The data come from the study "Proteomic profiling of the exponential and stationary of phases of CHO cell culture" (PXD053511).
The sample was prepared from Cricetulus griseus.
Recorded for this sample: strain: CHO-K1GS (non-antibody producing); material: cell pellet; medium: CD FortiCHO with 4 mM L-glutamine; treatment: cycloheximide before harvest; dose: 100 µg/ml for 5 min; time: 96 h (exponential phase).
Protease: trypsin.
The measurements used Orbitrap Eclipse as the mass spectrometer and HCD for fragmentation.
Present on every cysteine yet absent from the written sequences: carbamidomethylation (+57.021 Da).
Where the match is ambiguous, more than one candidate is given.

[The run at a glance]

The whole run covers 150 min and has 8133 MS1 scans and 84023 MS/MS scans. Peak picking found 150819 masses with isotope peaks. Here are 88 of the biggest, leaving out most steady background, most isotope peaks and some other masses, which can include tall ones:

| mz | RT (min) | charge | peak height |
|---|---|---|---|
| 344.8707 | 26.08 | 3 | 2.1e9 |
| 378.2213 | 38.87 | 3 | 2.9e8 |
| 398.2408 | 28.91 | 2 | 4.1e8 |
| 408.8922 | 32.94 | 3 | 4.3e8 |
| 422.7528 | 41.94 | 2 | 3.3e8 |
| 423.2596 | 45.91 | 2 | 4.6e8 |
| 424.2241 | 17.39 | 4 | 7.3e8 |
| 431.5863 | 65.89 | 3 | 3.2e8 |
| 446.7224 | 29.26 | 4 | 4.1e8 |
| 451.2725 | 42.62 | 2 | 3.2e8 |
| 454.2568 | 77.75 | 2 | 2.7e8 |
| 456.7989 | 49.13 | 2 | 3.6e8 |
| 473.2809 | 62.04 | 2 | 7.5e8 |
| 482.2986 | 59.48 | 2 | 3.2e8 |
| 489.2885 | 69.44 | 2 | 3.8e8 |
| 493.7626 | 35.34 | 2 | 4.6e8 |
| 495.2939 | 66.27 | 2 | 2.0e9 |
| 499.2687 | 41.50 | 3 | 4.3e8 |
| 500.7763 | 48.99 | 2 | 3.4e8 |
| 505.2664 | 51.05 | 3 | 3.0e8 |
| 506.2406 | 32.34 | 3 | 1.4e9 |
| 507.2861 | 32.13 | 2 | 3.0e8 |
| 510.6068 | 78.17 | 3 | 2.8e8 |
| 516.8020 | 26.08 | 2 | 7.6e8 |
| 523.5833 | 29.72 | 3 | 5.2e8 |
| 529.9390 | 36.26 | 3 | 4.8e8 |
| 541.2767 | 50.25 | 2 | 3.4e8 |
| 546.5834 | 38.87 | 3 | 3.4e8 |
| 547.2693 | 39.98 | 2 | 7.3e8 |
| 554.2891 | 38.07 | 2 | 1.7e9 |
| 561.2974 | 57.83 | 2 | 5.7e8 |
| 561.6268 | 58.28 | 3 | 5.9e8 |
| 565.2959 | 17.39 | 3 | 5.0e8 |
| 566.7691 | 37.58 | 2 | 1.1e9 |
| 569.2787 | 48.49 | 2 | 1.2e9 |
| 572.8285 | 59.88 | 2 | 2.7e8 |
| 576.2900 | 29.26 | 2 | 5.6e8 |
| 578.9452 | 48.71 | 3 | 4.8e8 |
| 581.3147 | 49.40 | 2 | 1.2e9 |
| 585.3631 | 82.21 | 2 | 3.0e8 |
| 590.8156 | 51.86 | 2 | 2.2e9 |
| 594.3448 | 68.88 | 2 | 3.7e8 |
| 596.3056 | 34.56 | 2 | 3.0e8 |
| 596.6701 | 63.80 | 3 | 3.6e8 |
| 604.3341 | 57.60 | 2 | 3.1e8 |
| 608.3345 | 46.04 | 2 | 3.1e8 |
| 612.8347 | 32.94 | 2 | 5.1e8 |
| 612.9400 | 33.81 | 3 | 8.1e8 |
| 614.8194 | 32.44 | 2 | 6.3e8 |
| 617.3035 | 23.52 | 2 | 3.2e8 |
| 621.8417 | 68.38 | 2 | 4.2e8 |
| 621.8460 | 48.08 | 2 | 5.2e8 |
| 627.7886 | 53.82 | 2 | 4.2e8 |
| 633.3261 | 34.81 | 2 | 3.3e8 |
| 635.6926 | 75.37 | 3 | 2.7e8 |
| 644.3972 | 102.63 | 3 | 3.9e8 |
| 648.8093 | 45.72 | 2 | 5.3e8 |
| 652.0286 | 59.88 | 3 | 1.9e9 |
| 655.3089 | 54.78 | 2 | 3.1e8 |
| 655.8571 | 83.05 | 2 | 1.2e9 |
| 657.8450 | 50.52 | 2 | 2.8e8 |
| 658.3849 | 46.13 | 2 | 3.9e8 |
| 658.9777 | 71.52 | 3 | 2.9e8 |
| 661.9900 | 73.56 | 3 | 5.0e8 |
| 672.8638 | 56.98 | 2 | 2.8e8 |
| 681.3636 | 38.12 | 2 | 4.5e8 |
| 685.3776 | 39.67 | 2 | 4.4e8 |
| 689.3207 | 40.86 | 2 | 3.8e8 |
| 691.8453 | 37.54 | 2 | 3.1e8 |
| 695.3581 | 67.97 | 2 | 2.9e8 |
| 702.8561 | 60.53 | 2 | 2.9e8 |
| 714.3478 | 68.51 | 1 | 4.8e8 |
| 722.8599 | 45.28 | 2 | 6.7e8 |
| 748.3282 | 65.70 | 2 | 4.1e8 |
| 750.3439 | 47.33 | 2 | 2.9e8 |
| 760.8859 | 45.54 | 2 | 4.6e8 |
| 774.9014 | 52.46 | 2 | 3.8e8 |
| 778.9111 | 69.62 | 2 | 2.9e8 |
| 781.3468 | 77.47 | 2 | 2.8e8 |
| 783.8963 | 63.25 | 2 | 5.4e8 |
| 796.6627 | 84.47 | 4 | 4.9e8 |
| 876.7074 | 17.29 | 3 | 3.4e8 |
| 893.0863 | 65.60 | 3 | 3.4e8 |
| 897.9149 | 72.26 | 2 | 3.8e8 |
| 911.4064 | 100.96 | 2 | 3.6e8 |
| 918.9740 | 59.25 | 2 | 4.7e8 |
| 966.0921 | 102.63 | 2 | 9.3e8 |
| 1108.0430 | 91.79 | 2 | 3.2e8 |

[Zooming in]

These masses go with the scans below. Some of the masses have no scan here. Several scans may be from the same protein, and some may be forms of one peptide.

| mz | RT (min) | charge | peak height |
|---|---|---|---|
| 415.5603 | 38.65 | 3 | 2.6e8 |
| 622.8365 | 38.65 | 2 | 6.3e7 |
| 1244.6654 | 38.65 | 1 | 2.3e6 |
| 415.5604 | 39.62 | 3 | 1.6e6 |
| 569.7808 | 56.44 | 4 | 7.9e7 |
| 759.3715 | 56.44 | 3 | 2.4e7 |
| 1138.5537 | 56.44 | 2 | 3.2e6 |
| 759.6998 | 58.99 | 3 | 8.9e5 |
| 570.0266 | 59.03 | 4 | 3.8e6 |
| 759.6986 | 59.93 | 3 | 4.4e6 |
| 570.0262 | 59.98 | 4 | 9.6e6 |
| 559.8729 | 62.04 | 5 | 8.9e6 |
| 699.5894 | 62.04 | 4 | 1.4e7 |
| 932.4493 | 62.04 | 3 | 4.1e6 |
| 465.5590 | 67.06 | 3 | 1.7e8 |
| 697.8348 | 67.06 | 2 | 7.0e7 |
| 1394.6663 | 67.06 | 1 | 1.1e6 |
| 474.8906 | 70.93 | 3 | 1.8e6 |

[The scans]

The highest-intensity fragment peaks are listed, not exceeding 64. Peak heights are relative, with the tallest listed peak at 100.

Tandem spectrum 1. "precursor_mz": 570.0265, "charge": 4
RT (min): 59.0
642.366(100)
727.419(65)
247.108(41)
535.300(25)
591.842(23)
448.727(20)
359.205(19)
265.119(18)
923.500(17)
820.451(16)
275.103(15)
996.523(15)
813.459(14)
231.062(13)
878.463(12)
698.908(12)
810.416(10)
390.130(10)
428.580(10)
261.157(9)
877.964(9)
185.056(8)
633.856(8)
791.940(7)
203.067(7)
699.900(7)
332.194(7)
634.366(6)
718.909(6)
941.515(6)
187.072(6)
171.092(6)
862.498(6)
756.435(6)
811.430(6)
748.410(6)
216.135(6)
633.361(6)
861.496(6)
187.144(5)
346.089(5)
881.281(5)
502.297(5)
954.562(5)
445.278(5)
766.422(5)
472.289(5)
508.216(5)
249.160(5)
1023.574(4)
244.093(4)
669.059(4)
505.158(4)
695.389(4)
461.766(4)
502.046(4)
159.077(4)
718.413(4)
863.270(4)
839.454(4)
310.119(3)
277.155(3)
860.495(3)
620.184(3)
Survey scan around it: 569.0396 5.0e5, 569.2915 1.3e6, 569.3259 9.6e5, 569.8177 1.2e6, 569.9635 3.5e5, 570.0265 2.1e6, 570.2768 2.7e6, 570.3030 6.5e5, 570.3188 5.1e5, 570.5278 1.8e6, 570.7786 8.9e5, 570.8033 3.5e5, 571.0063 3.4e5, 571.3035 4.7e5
Labelled peaks: internal GE-CO (159.077), internal GE (187.072), internal DD-CO (203.067), internal DD (231.062), internal GEG (244.093), y(2)+ (261.157), a(2)+ (265.119), b(2)-H2O+ (275.103), y(3)+ (332.194), internal DDN(+0.98) (346.089), b(3)-H2O+ (390.130), y(11)+++ (428.580), y(4)+ (445.278), y(8)++ (461.766), b(4)-H2O+ (505.158), y(9)++ (535.300), y(10)++ (591.842), b(5)-H2O+ (620.184), y(11)-H2O++ (633.361), y(11)-NH3++ (633.856), y(11)++ (642.366), y(12)++ (698.908), y(13)-H2O++ (718.413), y(13)-NH3++ (718.909), y(13)++ (727.419), y(7)-H2O+ (748.410), y(7)+ (766.422), y(14)++ (791.940), y(15)++ (820.451), b(8)-H2O+ (863.270), y(16)++ (877.964), y(16)++ isotope (878.463), b(8)+ (881.281)
Assignment: EYDDN(+0.98)GEGITLFRPSHLANK
How sure: very strong, 99%
From: Protein disulfide-isomerase (A0A8C2LPG3)

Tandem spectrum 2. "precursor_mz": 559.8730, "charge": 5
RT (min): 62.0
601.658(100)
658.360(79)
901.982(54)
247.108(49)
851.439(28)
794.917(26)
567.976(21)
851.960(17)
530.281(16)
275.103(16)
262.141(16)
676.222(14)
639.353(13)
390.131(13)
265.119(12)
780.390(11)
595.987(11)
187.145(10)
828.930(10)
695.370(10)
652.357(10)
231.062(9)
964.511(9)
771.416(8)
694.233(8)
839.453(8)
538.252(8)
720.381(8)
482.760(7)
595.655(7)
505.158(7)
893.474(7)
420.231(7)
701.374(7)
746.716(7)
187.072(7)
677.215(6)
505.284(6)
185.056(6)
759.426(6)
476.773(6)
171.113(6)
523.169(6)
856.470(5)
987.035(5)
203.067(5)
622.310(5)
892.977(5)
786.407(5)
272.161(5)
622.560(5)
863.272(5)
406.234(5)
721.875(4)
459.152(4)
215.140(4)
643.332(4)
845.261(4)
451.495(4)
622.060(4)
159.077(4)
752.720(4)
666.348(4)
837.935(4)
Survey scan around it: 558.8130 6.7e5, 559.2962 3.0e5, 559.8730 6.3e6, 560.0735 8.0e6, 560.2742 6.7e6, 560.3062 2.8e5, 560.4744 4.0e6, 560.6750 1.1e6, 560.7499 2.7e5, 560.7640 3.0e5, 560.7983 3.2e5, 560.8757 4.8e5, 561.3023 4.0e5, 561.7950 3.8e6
Labelled peaks: internal GE-CO (159.077), internal GI (171.113), internal GE (187.072), internal IT-CO (187.145), internal DD-CO (203.067), internal IT (215.140), internal DD (231.062), y(2)+ (262.141), a(2)+ (265.119), internal GIT (272.161), b(2)-H2O+ (275.103), b(3)-H2O+ (390.131), y(8)++ (482.760), b(4)-H2O+ (505.158), b(4)+ (523.169), y(13)+++ (530.281), y(4)+ (538.252), y(14)+++ (567.976), y(15)+++ (601.658), y(16)+++ (639.353), y(11)++ (643.332), y(17)+++ (658.360), y(5)+ (666.348), b(6)-H2O+ (676.222), b(6)+ (694.233), y(18)+++ (701.374), y(19)+++ (720.381), y(6)+ (780.390), y(13)-NH3++ (786.407), y(13)++ (794.917), b(8)-NH3+ (863.272), y(15)-H2O++ (892.977), y(15)-NH3++ (893.474), y(15)++ (901.982), y(8)+ (964.511), y(17)++ (987.035)
Assignment: EYDDNGEGITLFRPSHLANKFEDK
How sure: very strong, 99%
From: Protein disulfide-isomerase (A0A8C2LPG3)

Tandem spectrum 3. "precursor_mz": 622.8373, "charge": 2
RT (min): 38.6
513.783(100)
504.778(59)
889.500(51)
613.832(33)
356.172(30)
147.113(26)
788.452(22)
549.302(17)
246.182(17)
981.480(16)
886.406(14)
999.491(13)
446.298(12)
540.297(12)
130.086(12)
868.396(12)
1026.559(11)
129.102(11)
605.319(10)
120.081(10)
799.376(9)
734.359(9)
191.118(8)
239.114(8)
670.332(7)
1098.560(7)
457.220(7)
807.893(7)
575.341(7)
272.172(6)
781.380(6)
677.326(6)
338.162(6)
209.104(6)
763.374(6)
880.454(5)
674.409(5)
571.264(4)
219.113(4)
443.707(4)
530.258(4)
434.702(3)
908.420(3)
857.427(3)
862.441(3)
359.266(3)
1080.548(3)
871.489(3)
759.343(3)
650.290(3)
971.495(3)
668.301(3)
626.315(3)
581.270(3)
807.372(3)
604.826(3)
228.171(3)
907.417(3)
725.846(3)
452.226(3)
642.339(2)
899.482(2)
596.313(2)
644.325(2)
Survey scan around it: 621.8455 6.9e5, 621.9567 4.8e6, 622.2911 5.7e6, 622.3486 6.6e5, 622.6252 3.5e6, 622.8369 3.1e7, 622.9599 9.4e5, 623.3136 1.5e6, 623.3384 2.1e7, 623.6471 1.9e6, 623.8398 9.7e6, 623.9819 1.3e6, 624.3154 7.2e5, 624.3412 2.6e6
Labelled peaks: F immonium (120.081), y(1)-H2O+ (129.102), y(1)-NH3+ (130.086), y(1)+ (147.113), a(2)+ (191.118), internal AH (209.104), b(2)+ (219.113), y(2)-H2O+ (228.171), internal HT (239.114), y(2)+ (246.182), b(3)-H2O+ (338.162), b(3)+ (356.172), y(3)+ (359.266), b(8)-H2O++ (434.702), b(8)++ (443.707), y(4)+ (446.298), b(4)+ (457.220), y(9)-H2O++ (504.778), y(9)++ (513.783), y(10)-H2O++ (540.297), y(10)++ (549.302), b(5)+ (571.264), y(5)+ (575.341), p-H2O++ (613.832), a(6)+ (642.339), b(6)+ (670.332), y(6)+ (674.409), y(7)+ (788.452), b(7)+ (799.376), b(8)-H2O+ (868.396), y(8)-H2O+ (871.489), b(8)+ (886.406), y(8)+ (889.500), a(9)+ (971.495), b(9)-H2O+ (981.480), b(9)+ (999.491), y(9)+ (1026.559), b(10)-H2O+ (1080.548), b(10)+ (1098.560)
Assignment: FAHTNVESLVK
How sure: very strong, 99%
From: Protein disulfide-isomerase (A0A8C2LPG3)
Probable second peptide in the scan: VSHQGYSPTTEFEEPR (3+, m/z 621.96): y(2)+ (272.172), b(4)+ (452.226), y(4)+ (530.258), y(5)+ (677.326), b(7)+ (759.343), y(7)+ (907.417)

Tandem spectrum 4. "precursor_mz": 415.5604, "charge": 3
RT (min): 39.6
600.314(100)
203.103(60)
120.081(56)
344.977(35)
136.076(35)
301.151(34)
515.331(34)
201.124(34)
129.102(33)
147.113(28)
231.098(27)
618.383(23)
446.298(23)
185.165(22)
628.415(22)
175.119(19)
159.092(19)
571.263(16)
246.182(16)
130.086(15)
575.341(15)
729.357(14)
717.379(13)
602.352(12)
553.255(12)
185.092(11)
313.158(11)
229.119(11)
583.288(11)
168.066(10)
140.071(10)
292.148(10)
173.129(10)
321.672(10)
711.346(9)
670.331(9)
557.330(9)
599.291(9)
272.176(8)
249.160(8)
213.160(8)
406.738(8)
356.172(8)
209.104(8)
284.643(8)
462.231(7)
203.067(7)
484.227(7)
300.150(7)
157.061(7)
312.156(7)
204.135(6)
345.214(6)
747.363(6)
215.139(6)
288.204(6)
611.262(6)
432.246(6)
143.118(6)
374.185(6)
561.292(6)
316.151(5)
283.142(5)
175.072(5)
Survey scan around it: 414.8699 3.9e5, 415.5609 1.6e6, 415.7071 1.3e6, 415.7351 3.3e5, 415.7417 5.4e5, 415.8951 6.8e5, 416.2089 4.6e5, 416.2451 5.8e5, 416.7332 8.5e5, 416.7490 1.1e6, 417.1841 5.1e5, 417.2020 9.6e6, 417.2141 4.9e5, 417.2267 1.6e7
Same neutral mass as scan 3, at another charge. Shared peaks include that scan's b(3)+, b(5)+, b(6)+, y(1)+, y(2)+, y(4)+ and y(5)+.
Labelled peaks: F immonium (120.081), y(1)-H2O+ (129.102), y(1)-NH3+ (130.086), y(1)+ (147.113), y(4)-NH3++ (215.139), y(2)+ (246.182), internal VES (316.151), b(3)+ (356.172), y(4)+ (446.298), b(5)-H2O+ (553.255), y(5)-H2O+ (557.330), b(5)+ (571.263), y(5)+ (575.341), b(6)+ (670.331)
Assignment: FAHTNVESLVK
How sure: very strong, 99%
From: Protein disulfide-isomerase (A0A8C2LPG3)

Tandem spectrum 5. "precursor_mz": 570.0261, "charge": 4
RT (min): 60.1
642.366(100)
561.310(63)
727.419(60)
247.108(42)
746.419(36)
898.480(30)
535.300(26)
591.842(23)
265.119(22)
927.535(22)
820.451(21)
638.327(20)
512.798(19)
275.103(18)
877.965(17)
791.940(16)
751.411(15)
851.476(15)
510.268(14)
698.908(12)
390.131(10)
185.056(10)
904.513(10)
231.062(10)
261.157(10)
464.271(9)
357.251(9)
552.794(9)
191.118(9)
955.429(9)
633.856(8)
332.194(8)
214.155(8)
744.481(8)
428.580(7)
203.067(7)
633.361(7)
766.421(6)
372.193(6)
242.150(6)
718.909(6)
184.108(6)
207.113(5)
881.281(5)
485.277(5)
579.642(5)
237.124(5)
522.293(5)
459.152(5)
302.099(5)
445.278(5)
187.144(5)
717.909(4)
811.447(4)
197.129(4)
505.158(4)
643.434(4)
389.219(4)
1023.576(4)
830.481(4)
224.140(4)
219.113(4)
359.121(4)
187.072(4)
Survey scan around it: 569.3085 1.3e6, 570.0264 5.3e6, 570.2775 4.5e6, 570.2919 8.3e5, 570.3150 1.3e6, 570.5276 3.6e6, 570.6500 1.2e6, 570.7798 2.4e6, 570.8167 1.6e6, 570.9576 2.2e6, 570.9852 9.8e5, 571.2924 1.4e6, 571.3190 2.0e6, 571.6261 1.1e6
The same precursor as scan 1. Shared peaks include scan 1's y(10)++, y(11)++, y(11)+++, y(12)++, y(13)++, y(14)++, y(15)++ and y(16)++.
Labelled peaks: internal GE (187.072), internal DD-CO (203.067), internal DD (231.062), y(2)+ (261.157), a(2)+ (265.119), b(2)-H2O+ (275.103), internal N(+0.98)GE (302.099), y(3)+ (332.194), internal N(+0.98)GEG (359.121), b(3)-H2O+ (390.131), y(11)+++ (428.580), y(4)+ (445.278), y(13)+++ (485.277), b(4)-H2O+ (505.158), y(9)++ (535.300), y(10)++ (591.842), y(11)-H2O++ (633.361), y(11)-NH3++ (633.856), y(11)++ (642.366), y(12)++ (698.908), y(13)-NH3++ (718.909), y(13)++ (727.419), y(7)+ (766.421), y(14)++ (791.940), y(15)-H2O++ (811.447), y(15)++ (820.451), y(16)++ (877.965), b(8)+ (881.281), y(8)-H2O+ (904.513)
Assignment: EYDDN(+0.98)GEGITLFRPSHLANK
How sure: very strong, 99%
From: Protein disulfide-isomerase (A0A8C2LPG3)

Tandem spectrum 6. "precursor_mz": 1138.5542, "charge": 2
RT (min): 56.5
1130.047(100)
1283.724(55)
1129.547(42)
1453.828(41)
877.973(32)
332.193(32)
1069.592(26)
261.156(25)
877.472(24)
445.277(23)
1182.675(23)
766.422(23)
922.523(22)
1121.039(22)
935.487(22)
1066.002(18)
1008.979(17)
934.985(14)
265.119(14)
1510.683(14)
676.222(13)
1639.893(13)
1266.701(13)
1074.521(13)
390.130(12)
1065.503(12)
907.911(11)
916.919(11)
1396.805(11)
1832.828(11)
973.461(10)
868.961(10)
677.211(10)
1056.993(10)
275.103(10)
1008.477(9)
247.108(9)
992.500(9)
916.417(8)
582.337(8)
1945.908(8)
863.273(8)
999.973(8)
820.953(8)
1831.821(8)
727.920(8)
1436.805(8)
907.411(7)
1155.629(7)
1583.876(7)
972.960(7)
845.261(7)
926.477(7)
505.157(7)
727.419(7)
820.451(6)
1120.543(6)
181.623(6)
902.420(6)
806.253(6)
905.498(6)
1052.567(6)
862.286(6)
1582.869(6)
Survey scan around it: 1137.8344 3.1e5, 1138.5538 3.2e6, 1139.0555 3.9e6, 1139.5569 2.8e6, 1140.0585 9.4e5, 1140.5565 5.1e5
Against scan 5, this peptide measures about 0.98 Da lighter. The peaks in common include scan 5's y(2)+, y(3)+, y(4)+, y(7)+, y(13)++ and y(15)++. Moved by the same mass, divided by the ion's charge: that scan's y(16)++ to 877.472.
Labelled peaks: y(2)+ (261.156), a(2)+ (265.119), b(2)-H2O+ (275.103), y(3)+ (332.193), b(3)-H2O+ (390.130), y(4)+ (445.277), b(4)-H2O+ (505.157), y(5)+ (582.337), b(6)-H2O+ (676.222), b(6)-NH3+ (677.211), y(13)++ (727.419), y(13)++ isotope (727.920), y(7)+ (766.422), b(7)-NH3+ (806.253), y(15)++ (820.451), y(15)++ isotope (820.953), b(8)-H2O+ (862.286), b(8)-NH3+ (863.273), y(16)-NH3++ (868.961), y(16)++ (877.472), y(16)++ isotope (877.973), y(8)-NH3+ (905.498), b(16)-H2O++ (907.411), b(16)-NH3++ (907.911), b(16)++ (916.417), b(16)++ isotope (916.919), y(8)+ (922.523), y(17)-NH3++ (926.477), y(17)++ (934.985), y(17)++ isotope (935.487), b(17)++ (972.960), b(17)++ isotope (973.461), y(18)++ (992.500), b(18)-NH3++ (999.973), b(18)++ (1008.477), b(18)++ isotope (1008.979), y(9)-NH3+ (1052.567), b(19)-NH3++ (1056.993), b(19)++ (1065.503), b(19)++ isotope (1066.002), y(9)+ (1069.592), p-H2O++ (1129.547), p-NH3++ (1130.047), y(10)+ (1182.675), y(11)-NH3+ (1266.701), y(11)+ (1283.724), y(12)+ (1396.805), y(13)-NH3+ (1436.805), y(13)+ (1453.828), b(13)+ (1510.683), y(14)+ (1582.869), y(14)+ isotope (1583.876), y(15)+ (1639.893), b(16)+ (1831.821), b(16)+ isotope (1832.828)
Assignment: EYDDNGEGITLFRPSHLANK
How sure: very strong, 99%
From: Protein disulfide-isomerase (A0A8C2LPG3)

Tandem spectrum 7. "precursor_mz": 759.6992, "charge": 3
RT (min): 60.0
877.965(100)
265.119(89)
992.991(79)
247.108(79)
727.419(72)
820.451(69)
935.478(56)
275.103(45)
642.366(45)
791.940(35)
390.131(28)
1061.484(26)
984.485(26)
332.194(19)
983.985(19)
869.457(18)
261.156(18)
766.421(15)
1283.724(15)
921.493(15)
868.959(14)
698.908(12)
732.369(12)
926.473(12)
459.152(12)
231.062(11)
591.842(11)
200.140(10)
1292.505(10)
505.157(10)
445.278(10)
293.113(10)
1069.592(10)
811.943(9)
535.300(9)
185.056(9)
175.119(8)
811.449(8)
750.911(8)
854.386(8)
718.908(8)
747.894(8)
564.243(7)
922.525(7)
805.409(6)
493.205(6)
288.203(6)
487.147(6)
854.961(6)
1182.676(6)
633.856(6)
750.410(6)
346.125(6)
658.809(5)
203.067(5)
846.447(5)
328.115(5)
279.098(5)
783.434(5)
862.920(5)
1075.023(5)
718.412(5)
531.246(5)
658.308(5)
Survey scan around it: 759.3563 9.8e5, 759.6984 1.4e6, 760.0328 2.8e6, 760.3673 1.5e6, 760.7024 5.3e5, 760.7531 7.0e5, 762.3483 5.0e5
The same neutral mass as scan 5, at another charge and at about the same time. Shared peaks include that scan's y(9)++, y(10)++, y(11)++, y(12)++, y(13)++, y(14)++, y(15)++ and y(16)++.
Labelled peaks: internal DD-CO (203.067), internal DD (231.062), y(2)+ (261.156), a(2)+ (265.119), b(2)-H2O+ (275.103), internal YD (279.098), b(2)+ (293.113), y(3)+ (332.194), b(3)-H2O+ (390.131), y(4)+ (445.278), b(4)-H2O+ (505.157), y(9)++ (535.300), y(10)++ (591.842), y(11)-NH3++ (633.856), y(11)++ (642.366), y(12)++ (698.908), y(13)-H2O++ (718.412), y(13)-NH3++ (718.908), y(13)++ (727.419), y(7)+ (766.421), y(14)-NH3++ (783.434), y(14)++ (791.940), y(15)-H2O++ (811.449), y(15)-NH3++ (811.943), y(15)++ (820.451), y(16)-H2O++ (868.959), y(16)-NH3++ (869.457), y(16)++ (877.965), y(8)+ (922.525), y(17)-H2O++ (926.473), y(17)++ (935.478), y(18)-H2O++ (983.985), y(18)-NH3++ (984.485), y(18)++ (992.991), y(9)+ (1069.592), y(10)+ (1182.676), y(11)+ (1283.724)
Assignment: EYDDN(+0.98)GEGITLFRPSHLANK
How sure: very strong, 99%
From: Protein disulfide-isomerase (A0A8C2LPG3)

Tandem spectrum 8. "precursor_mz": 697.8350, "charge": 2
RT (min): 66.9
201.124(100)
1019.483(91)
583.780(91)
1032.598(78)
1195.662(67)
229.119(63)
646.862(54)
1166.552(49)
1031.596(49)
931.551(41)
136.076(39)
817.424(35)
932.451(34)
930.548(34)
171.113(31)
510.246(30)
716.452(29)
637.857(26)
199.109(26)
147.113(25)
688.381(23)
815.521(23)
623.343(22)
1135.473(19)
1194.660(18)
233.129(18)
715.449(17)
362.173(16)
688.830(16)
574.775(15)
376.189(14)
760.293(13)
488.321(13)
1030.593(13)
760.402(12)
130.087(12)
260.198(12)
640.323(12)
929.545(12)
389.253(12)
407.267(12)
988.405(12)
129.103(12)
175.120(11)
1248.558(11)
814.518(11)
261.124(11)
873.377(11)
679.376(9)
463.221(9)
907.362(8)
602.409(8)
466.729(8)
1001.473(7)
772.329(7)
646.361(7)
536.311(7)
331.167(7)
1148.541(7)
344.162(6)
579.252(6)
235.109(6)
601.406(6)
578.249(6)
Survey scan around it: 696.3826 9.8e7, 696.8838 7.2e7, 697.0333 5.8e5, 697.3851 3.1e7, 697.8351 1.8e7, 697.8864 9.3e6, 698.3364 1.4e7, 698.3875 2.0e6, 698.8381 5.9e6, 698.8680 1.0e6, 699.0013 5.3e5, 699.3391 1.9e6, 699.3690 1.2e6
Labelled peaks: y(1)-H2O+ (129.103), y(1)-NH3+ (130.087), y(1)+ (147.113), a(2)+ (201.124), b(2)+ (229.119), internal FS (235.109), y(2)+ (260.198), b(3)+ (376.189), y(3)+ (407.267), b(4)+ (463.221), y(8)++ (466.729), y(9)++ (510.246), y(4)+ (536.311), y(10)-H2O++ (574.775), b(5)+ (578.249), y(10)++ (583.780), y(5)+ (623.343), y(11)++ (640.323), p-H2O++ (688.830), y(6)+ (760.402), b(7)+ (772.329), y(7)+ (817.424), y(8)+ (932.451), b(9)+ (988.405), y(9)-H2O+ (1001.473), y(9)+ (1019.483), b(10)+ (1135.473), y(10)-H2O+ (1148.541), y(10)+ (1166.552), b(11)+ (1248.558)
Assignment: DLFSDGHSEFLK
How sure: very strong, 99%
From: Protein disulfide-isomerase (A0A8C2LPG3)
Probable second peptide in the scan: TPYTDVNIVTIR (2+, m/z 696.38): y(1)+ (175.120), b(2)+ (199.109), b(3)+ (362.173), y(3)+ (389.253), y(4)+ (488.321), y(5)+ (601.406), y(6)+ (715.449), y(7)+ (814.518), y(8)+ (929.545), y(9)+ (1030.593)

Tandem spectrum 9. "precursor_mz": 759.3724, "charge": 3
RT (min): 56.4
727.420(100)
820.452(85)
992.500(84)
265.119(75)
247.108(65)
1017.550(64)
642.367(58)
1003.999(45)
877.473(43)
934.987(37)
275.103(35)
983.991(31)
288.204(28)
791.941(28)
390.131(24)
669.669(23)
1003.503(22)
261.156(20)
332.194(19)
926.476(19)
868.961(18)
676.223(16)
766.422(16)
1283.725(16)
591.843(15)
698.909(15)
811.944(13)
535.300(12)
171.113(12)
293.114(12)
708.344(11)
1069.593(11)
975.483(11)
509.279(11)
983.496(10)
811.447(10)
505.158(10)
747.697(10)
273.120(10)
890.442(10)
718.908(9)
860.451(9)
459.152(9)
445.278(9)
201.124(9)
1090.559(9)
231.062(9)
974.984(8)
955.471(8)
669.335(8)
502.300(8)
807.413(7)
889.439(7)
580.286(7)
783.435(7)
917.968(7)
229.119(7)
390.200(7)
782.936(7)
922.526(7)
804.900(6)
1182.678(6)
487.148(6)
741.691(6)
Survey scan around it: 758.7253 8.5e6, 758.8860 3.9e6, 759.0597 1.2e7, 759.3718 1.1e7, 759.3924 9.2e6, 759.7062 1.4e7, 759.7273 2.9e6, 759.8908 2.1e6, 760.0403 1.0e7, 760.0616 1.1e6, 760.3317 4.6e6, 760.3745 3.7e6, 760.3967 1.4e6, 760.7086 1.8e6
Same neutral mass as scan 6, in a different charge state and at about the same time. Recurring here: that scan's y(9)+, y(10)+, y(11)+, y(13)++, y(15)++, y(16)++, y(17)++ and y(18)++.
Labelled peaks: internal GI (171.113), internal DD (231.062), y(2)+ (261.156), a(2)+ (265.119), b(2)-H2O+ (275.103), b(2)+ (293.114), y(3)+ (332.194), b(3)-H2O+ (390.131), y(4)+ (445.278), b(4)-H2O+ (505.158), y(9)++ (535.300), y(10)++ (591.843), y(11)++ (642.367), b(6)-H2O+ (676.223), y(12)++ (698.909), y(13)-NH3++ (718.908), y(13)++ (727.420), y(7)+ (766.422), y(14)-H2O++ (782.936), y(14)-NH3++ (783.435), y(14)++ (791.941), y(15)-H2O++ (811.447), y(15)-NH3++ (811.944), y(15)++ (820.452), y(16)-NH3++ (868.961), y(16)++ (877.473), y(8)+ (922.526), y(17)-NH3++ (926.476), y(17)++ (934.987), y(18)-H2O++ (983.496), y(18)-NH3++ (983.991), y(18)++ (992.500), y(9)+ (1069.593), y(10)+ (1182.678), y(11)+ (1283.725)
Assignment: EYDDNGEGITLFRPSHLANK
How sure: very strong, 99%
From: Protein disulfide-isomerase (A0A8C2LPG3)
Probable second peptide in the scan: DISGQPLVQGYGGAR (2+, m/z 759.39): b(2)+ (229.119), y(6)+ (580.286), y(7)+ (708.344), y(8)+ (807.413), y(10)+ (1017.550)

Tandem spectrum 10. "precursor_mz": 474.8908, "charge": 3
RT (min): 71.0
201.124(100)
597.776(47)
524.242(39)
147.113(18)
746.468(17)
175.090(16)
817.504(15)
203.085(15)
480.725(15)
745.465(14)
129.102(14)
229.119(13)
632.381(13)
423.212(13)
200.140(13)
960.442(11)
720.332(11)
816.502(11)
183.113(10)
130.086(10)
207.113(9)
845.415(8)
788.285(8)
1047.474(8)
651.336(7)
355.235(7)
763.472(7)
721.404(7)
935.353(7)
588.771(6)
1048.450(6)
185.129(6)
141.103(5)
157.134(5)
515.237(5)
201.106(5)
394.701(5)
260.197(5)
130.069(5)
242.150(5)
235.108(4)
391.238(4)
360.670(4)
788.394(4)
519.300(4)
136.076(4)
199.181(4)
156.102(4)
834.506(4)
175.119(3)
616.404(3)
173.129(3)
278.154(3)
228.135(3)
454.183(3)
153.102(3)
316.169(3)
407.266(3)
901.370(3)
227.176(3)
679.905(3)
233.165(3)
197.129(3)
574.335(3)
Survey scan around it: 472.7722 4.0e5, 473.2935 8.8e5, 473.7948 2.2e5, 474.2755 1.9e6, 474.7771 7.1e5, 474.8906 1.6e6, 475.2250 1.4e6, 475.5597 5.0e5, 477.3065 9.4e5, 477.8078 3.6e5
Relative to scan 8, this peptide measures about 28.00 Da heavier. The peaks in common include scan 8's b(2)+, y(1)+, y(2)+ and y(3)+. Moved by the same mass, divided by the ion's charge: scan 8's y(5)+ to 651.336, y(6)+ to 788.394, y(7)+ to 845.415, y(8)+ to 960.442, y(8)++ to 480.725.
Labelled peaks: y(1)-H2O+ (129.102), y(1)-NH3+ (130.086), y(1)+ (147.113), a(2)+ (201.124), internal FS-CO (207.113), b(2)+ (229.119), internal FS (235.108), y(2)+ (260.197), y(6)++ (394.701), y(3)+ (407.266), y(7)++ (423.212), y(8)++ (480.725), y(9)-H2O++ (515.237), y(9)++ (524.242), y(10)-H2O++ (588.771), y(10)++ (597.776), y(5)+ (651.336), y(6)+ (788.394), y(7)+ (845.415), y(8)+ (960.442), y(9)+ (1047.474)
Assignment: DLFSDGHS(+27.99)EFLK
How sure: strong, 90%
From: Protein disulfide-isomerase (A0A8C2LPG3)

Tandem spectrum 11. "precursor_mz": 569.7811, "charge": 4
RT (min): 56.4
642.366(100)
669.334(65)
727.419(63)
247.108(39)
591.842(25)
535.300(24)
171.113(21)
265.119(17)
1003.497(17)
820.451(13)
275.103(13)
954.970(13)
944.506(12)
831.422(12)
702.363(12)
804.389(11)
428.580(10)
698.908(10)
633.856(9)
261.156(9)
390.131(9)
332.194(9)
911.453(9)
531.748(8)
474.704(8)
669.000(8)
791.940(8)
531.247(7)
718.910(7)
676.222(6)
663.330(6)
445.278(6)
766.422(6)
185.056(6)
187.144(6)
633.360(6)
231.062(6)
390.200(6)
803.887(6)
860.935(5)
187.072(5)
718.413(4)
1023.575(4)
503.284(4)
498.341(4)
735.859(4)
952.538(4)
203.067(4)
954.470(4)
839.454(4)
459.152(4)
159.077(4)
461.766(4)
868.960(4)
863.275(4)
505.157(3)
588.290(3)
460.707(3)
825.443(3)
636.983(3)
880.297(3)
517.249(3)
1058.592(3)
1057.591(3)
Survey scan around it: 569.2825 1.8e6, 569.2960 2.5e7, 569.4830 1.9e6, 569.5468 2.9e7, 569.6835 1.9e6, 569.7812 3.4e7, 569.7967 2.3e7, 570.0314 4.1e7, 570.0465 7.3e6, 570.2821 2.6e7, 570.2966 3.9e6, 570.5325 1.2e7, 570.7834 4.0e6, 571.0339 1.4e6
Same neutral mass as scan 9, at another charge and at about the same time. Recurring here: that scan's y(7)+, y(9)++, y(10)++, y(11)++, y(12)++, y(13)++, y(14)++ and y(15)++.
Labelled peaks: internal GE-CO (159.077), internal GI (171.113), internal GE (187.072), internal DD-CO (203.067), internal DD (231.062), y(2)+ (261.156), a(2)+ (265.119), b(2)-H2O+ (275.103), y(3)+ (332.194), b(3)-H2O+ (390.131), y(11)+++ (428.580), y(4)+ (445.278), y(8)++ (461.766), b(4)-H2O+ (505.157), y(9)++ (535.300), y(10)++ (591.842), y(11)-H2O++ (633.360), y(11)-NH3++ (633.856), y(11)++ (642.366), b(6)-H2O+ (676.222), y(12)++ (698.908), y(13)-H2O++ (718.413), y(13)-NH3++ (718.910), y(13)++ (727.419), y(7)+ (766.422), y(14)++ (791.940), y(15)++ (820.451), b(8)-NH3+ (863.275), y(16)-NH3++ (868.960), b(8)+ (880.297)
Assignment: EYDDNGEGITLFRPSHLANK
How sure: very strong, 99%
From: Protein disulfide-isomerase (A0A8C2LPG3)

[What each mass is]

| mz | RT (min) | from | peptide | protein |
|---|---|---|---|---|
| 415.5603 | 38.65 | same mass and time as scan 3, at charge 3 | FAHTNVESLVK | Protein disulfide-isomerase (A0A8C2LPG3) |
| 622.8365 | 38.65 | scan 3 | FAHTNVESLVK | Protein disulfide-isomerase (A0A8C2LPG3) |
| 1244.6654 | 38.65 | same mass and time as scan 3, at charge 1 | FAHTNVESLVK | Protein disulfide-isomerase (A0A8C2LPG3) |
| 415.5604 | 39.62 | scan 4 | FAHTNVESLVK | Protein disulfide-isomerase (A0A8C2LPG3) |
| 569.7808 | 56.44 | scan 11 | EYDDNGEGITLFRPSHLANK | Protein disulfide-isomerase (A0A8C2LPG3) |
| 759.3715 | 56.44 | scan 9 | EYDDNGEGITLFRPSHLANK | Protein disulfide-isomerase (A0A8C2LPG3) |
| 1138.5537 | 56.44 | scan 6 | EYDDNGEGITLFRPSHLANK | Protein disulfide-isomerase (A0A8C2LPG3) |
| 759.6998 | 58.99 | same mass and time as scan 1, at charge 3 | EYDDN(+0.98)GEGITLFRPSHLANK | Protein disulfide-isomerase (A0A8C2LPG3) |
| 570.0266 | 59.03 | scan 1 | EYDDN(+0.98)GEGITLFRPSHLANK | Protein disulfide-isomerase (A0A8C2LPG3) |
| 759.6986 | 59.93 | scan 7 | EYDDN(+0.98)GEGITLFRPSHLANK | Protein disulfide-isomerase (A0A8C2LPG3) |
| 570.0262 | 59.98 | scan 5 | EYDDN(+0.98)GEGITLFRPSHLANK | Protein disulfide-isomerase (A0A8C2LPG3) |
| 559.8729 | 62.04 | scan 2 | EYDDNGEGITLFRPSHLANKFEDK | Protein disulfide-isomerase (A0A8C2LPG3) |
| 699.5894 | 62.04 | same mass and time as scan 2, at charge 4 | EYDDNGEGITLFRPSHLANKFEDK | Protein disulfide-isomerase (A0A8C2LPG3) |
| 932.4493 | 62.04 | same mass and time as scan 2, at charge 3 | EYDDNGEGITLFRPSHLANKFEDK | Protein disulfide-isomerase (A0A8C2LPG3) |
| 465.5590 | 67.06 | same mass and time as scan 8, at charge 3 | DLFSDGHSEFLK | Protein disulfide-isomerase (A0A8C2LPG3) |
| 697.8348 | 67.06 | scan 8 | DLFSDGHSEFLK | Protein disulfide-isomerase (A0A8C2LPG3) |
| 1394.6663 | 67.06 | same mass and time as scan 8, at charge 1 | DLFSDGHSEFLK | Protein disulfide-isomerase (A0A8C2LPG3) |
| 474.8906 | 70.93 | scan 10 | DLFSDGHS(+27.99)EFLK | Protein disulfide-isomerase (A0A8C2LPG3) |

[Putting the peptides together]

- Scans 1, 2, 3, 4, 5, 6, 7, 8, 9, 10 and 11: 4 peptides of Protein disulfide-isomerase (A0A8C2LPG3). These scans cover residues 162-173 and 184-218 of its 505 residues.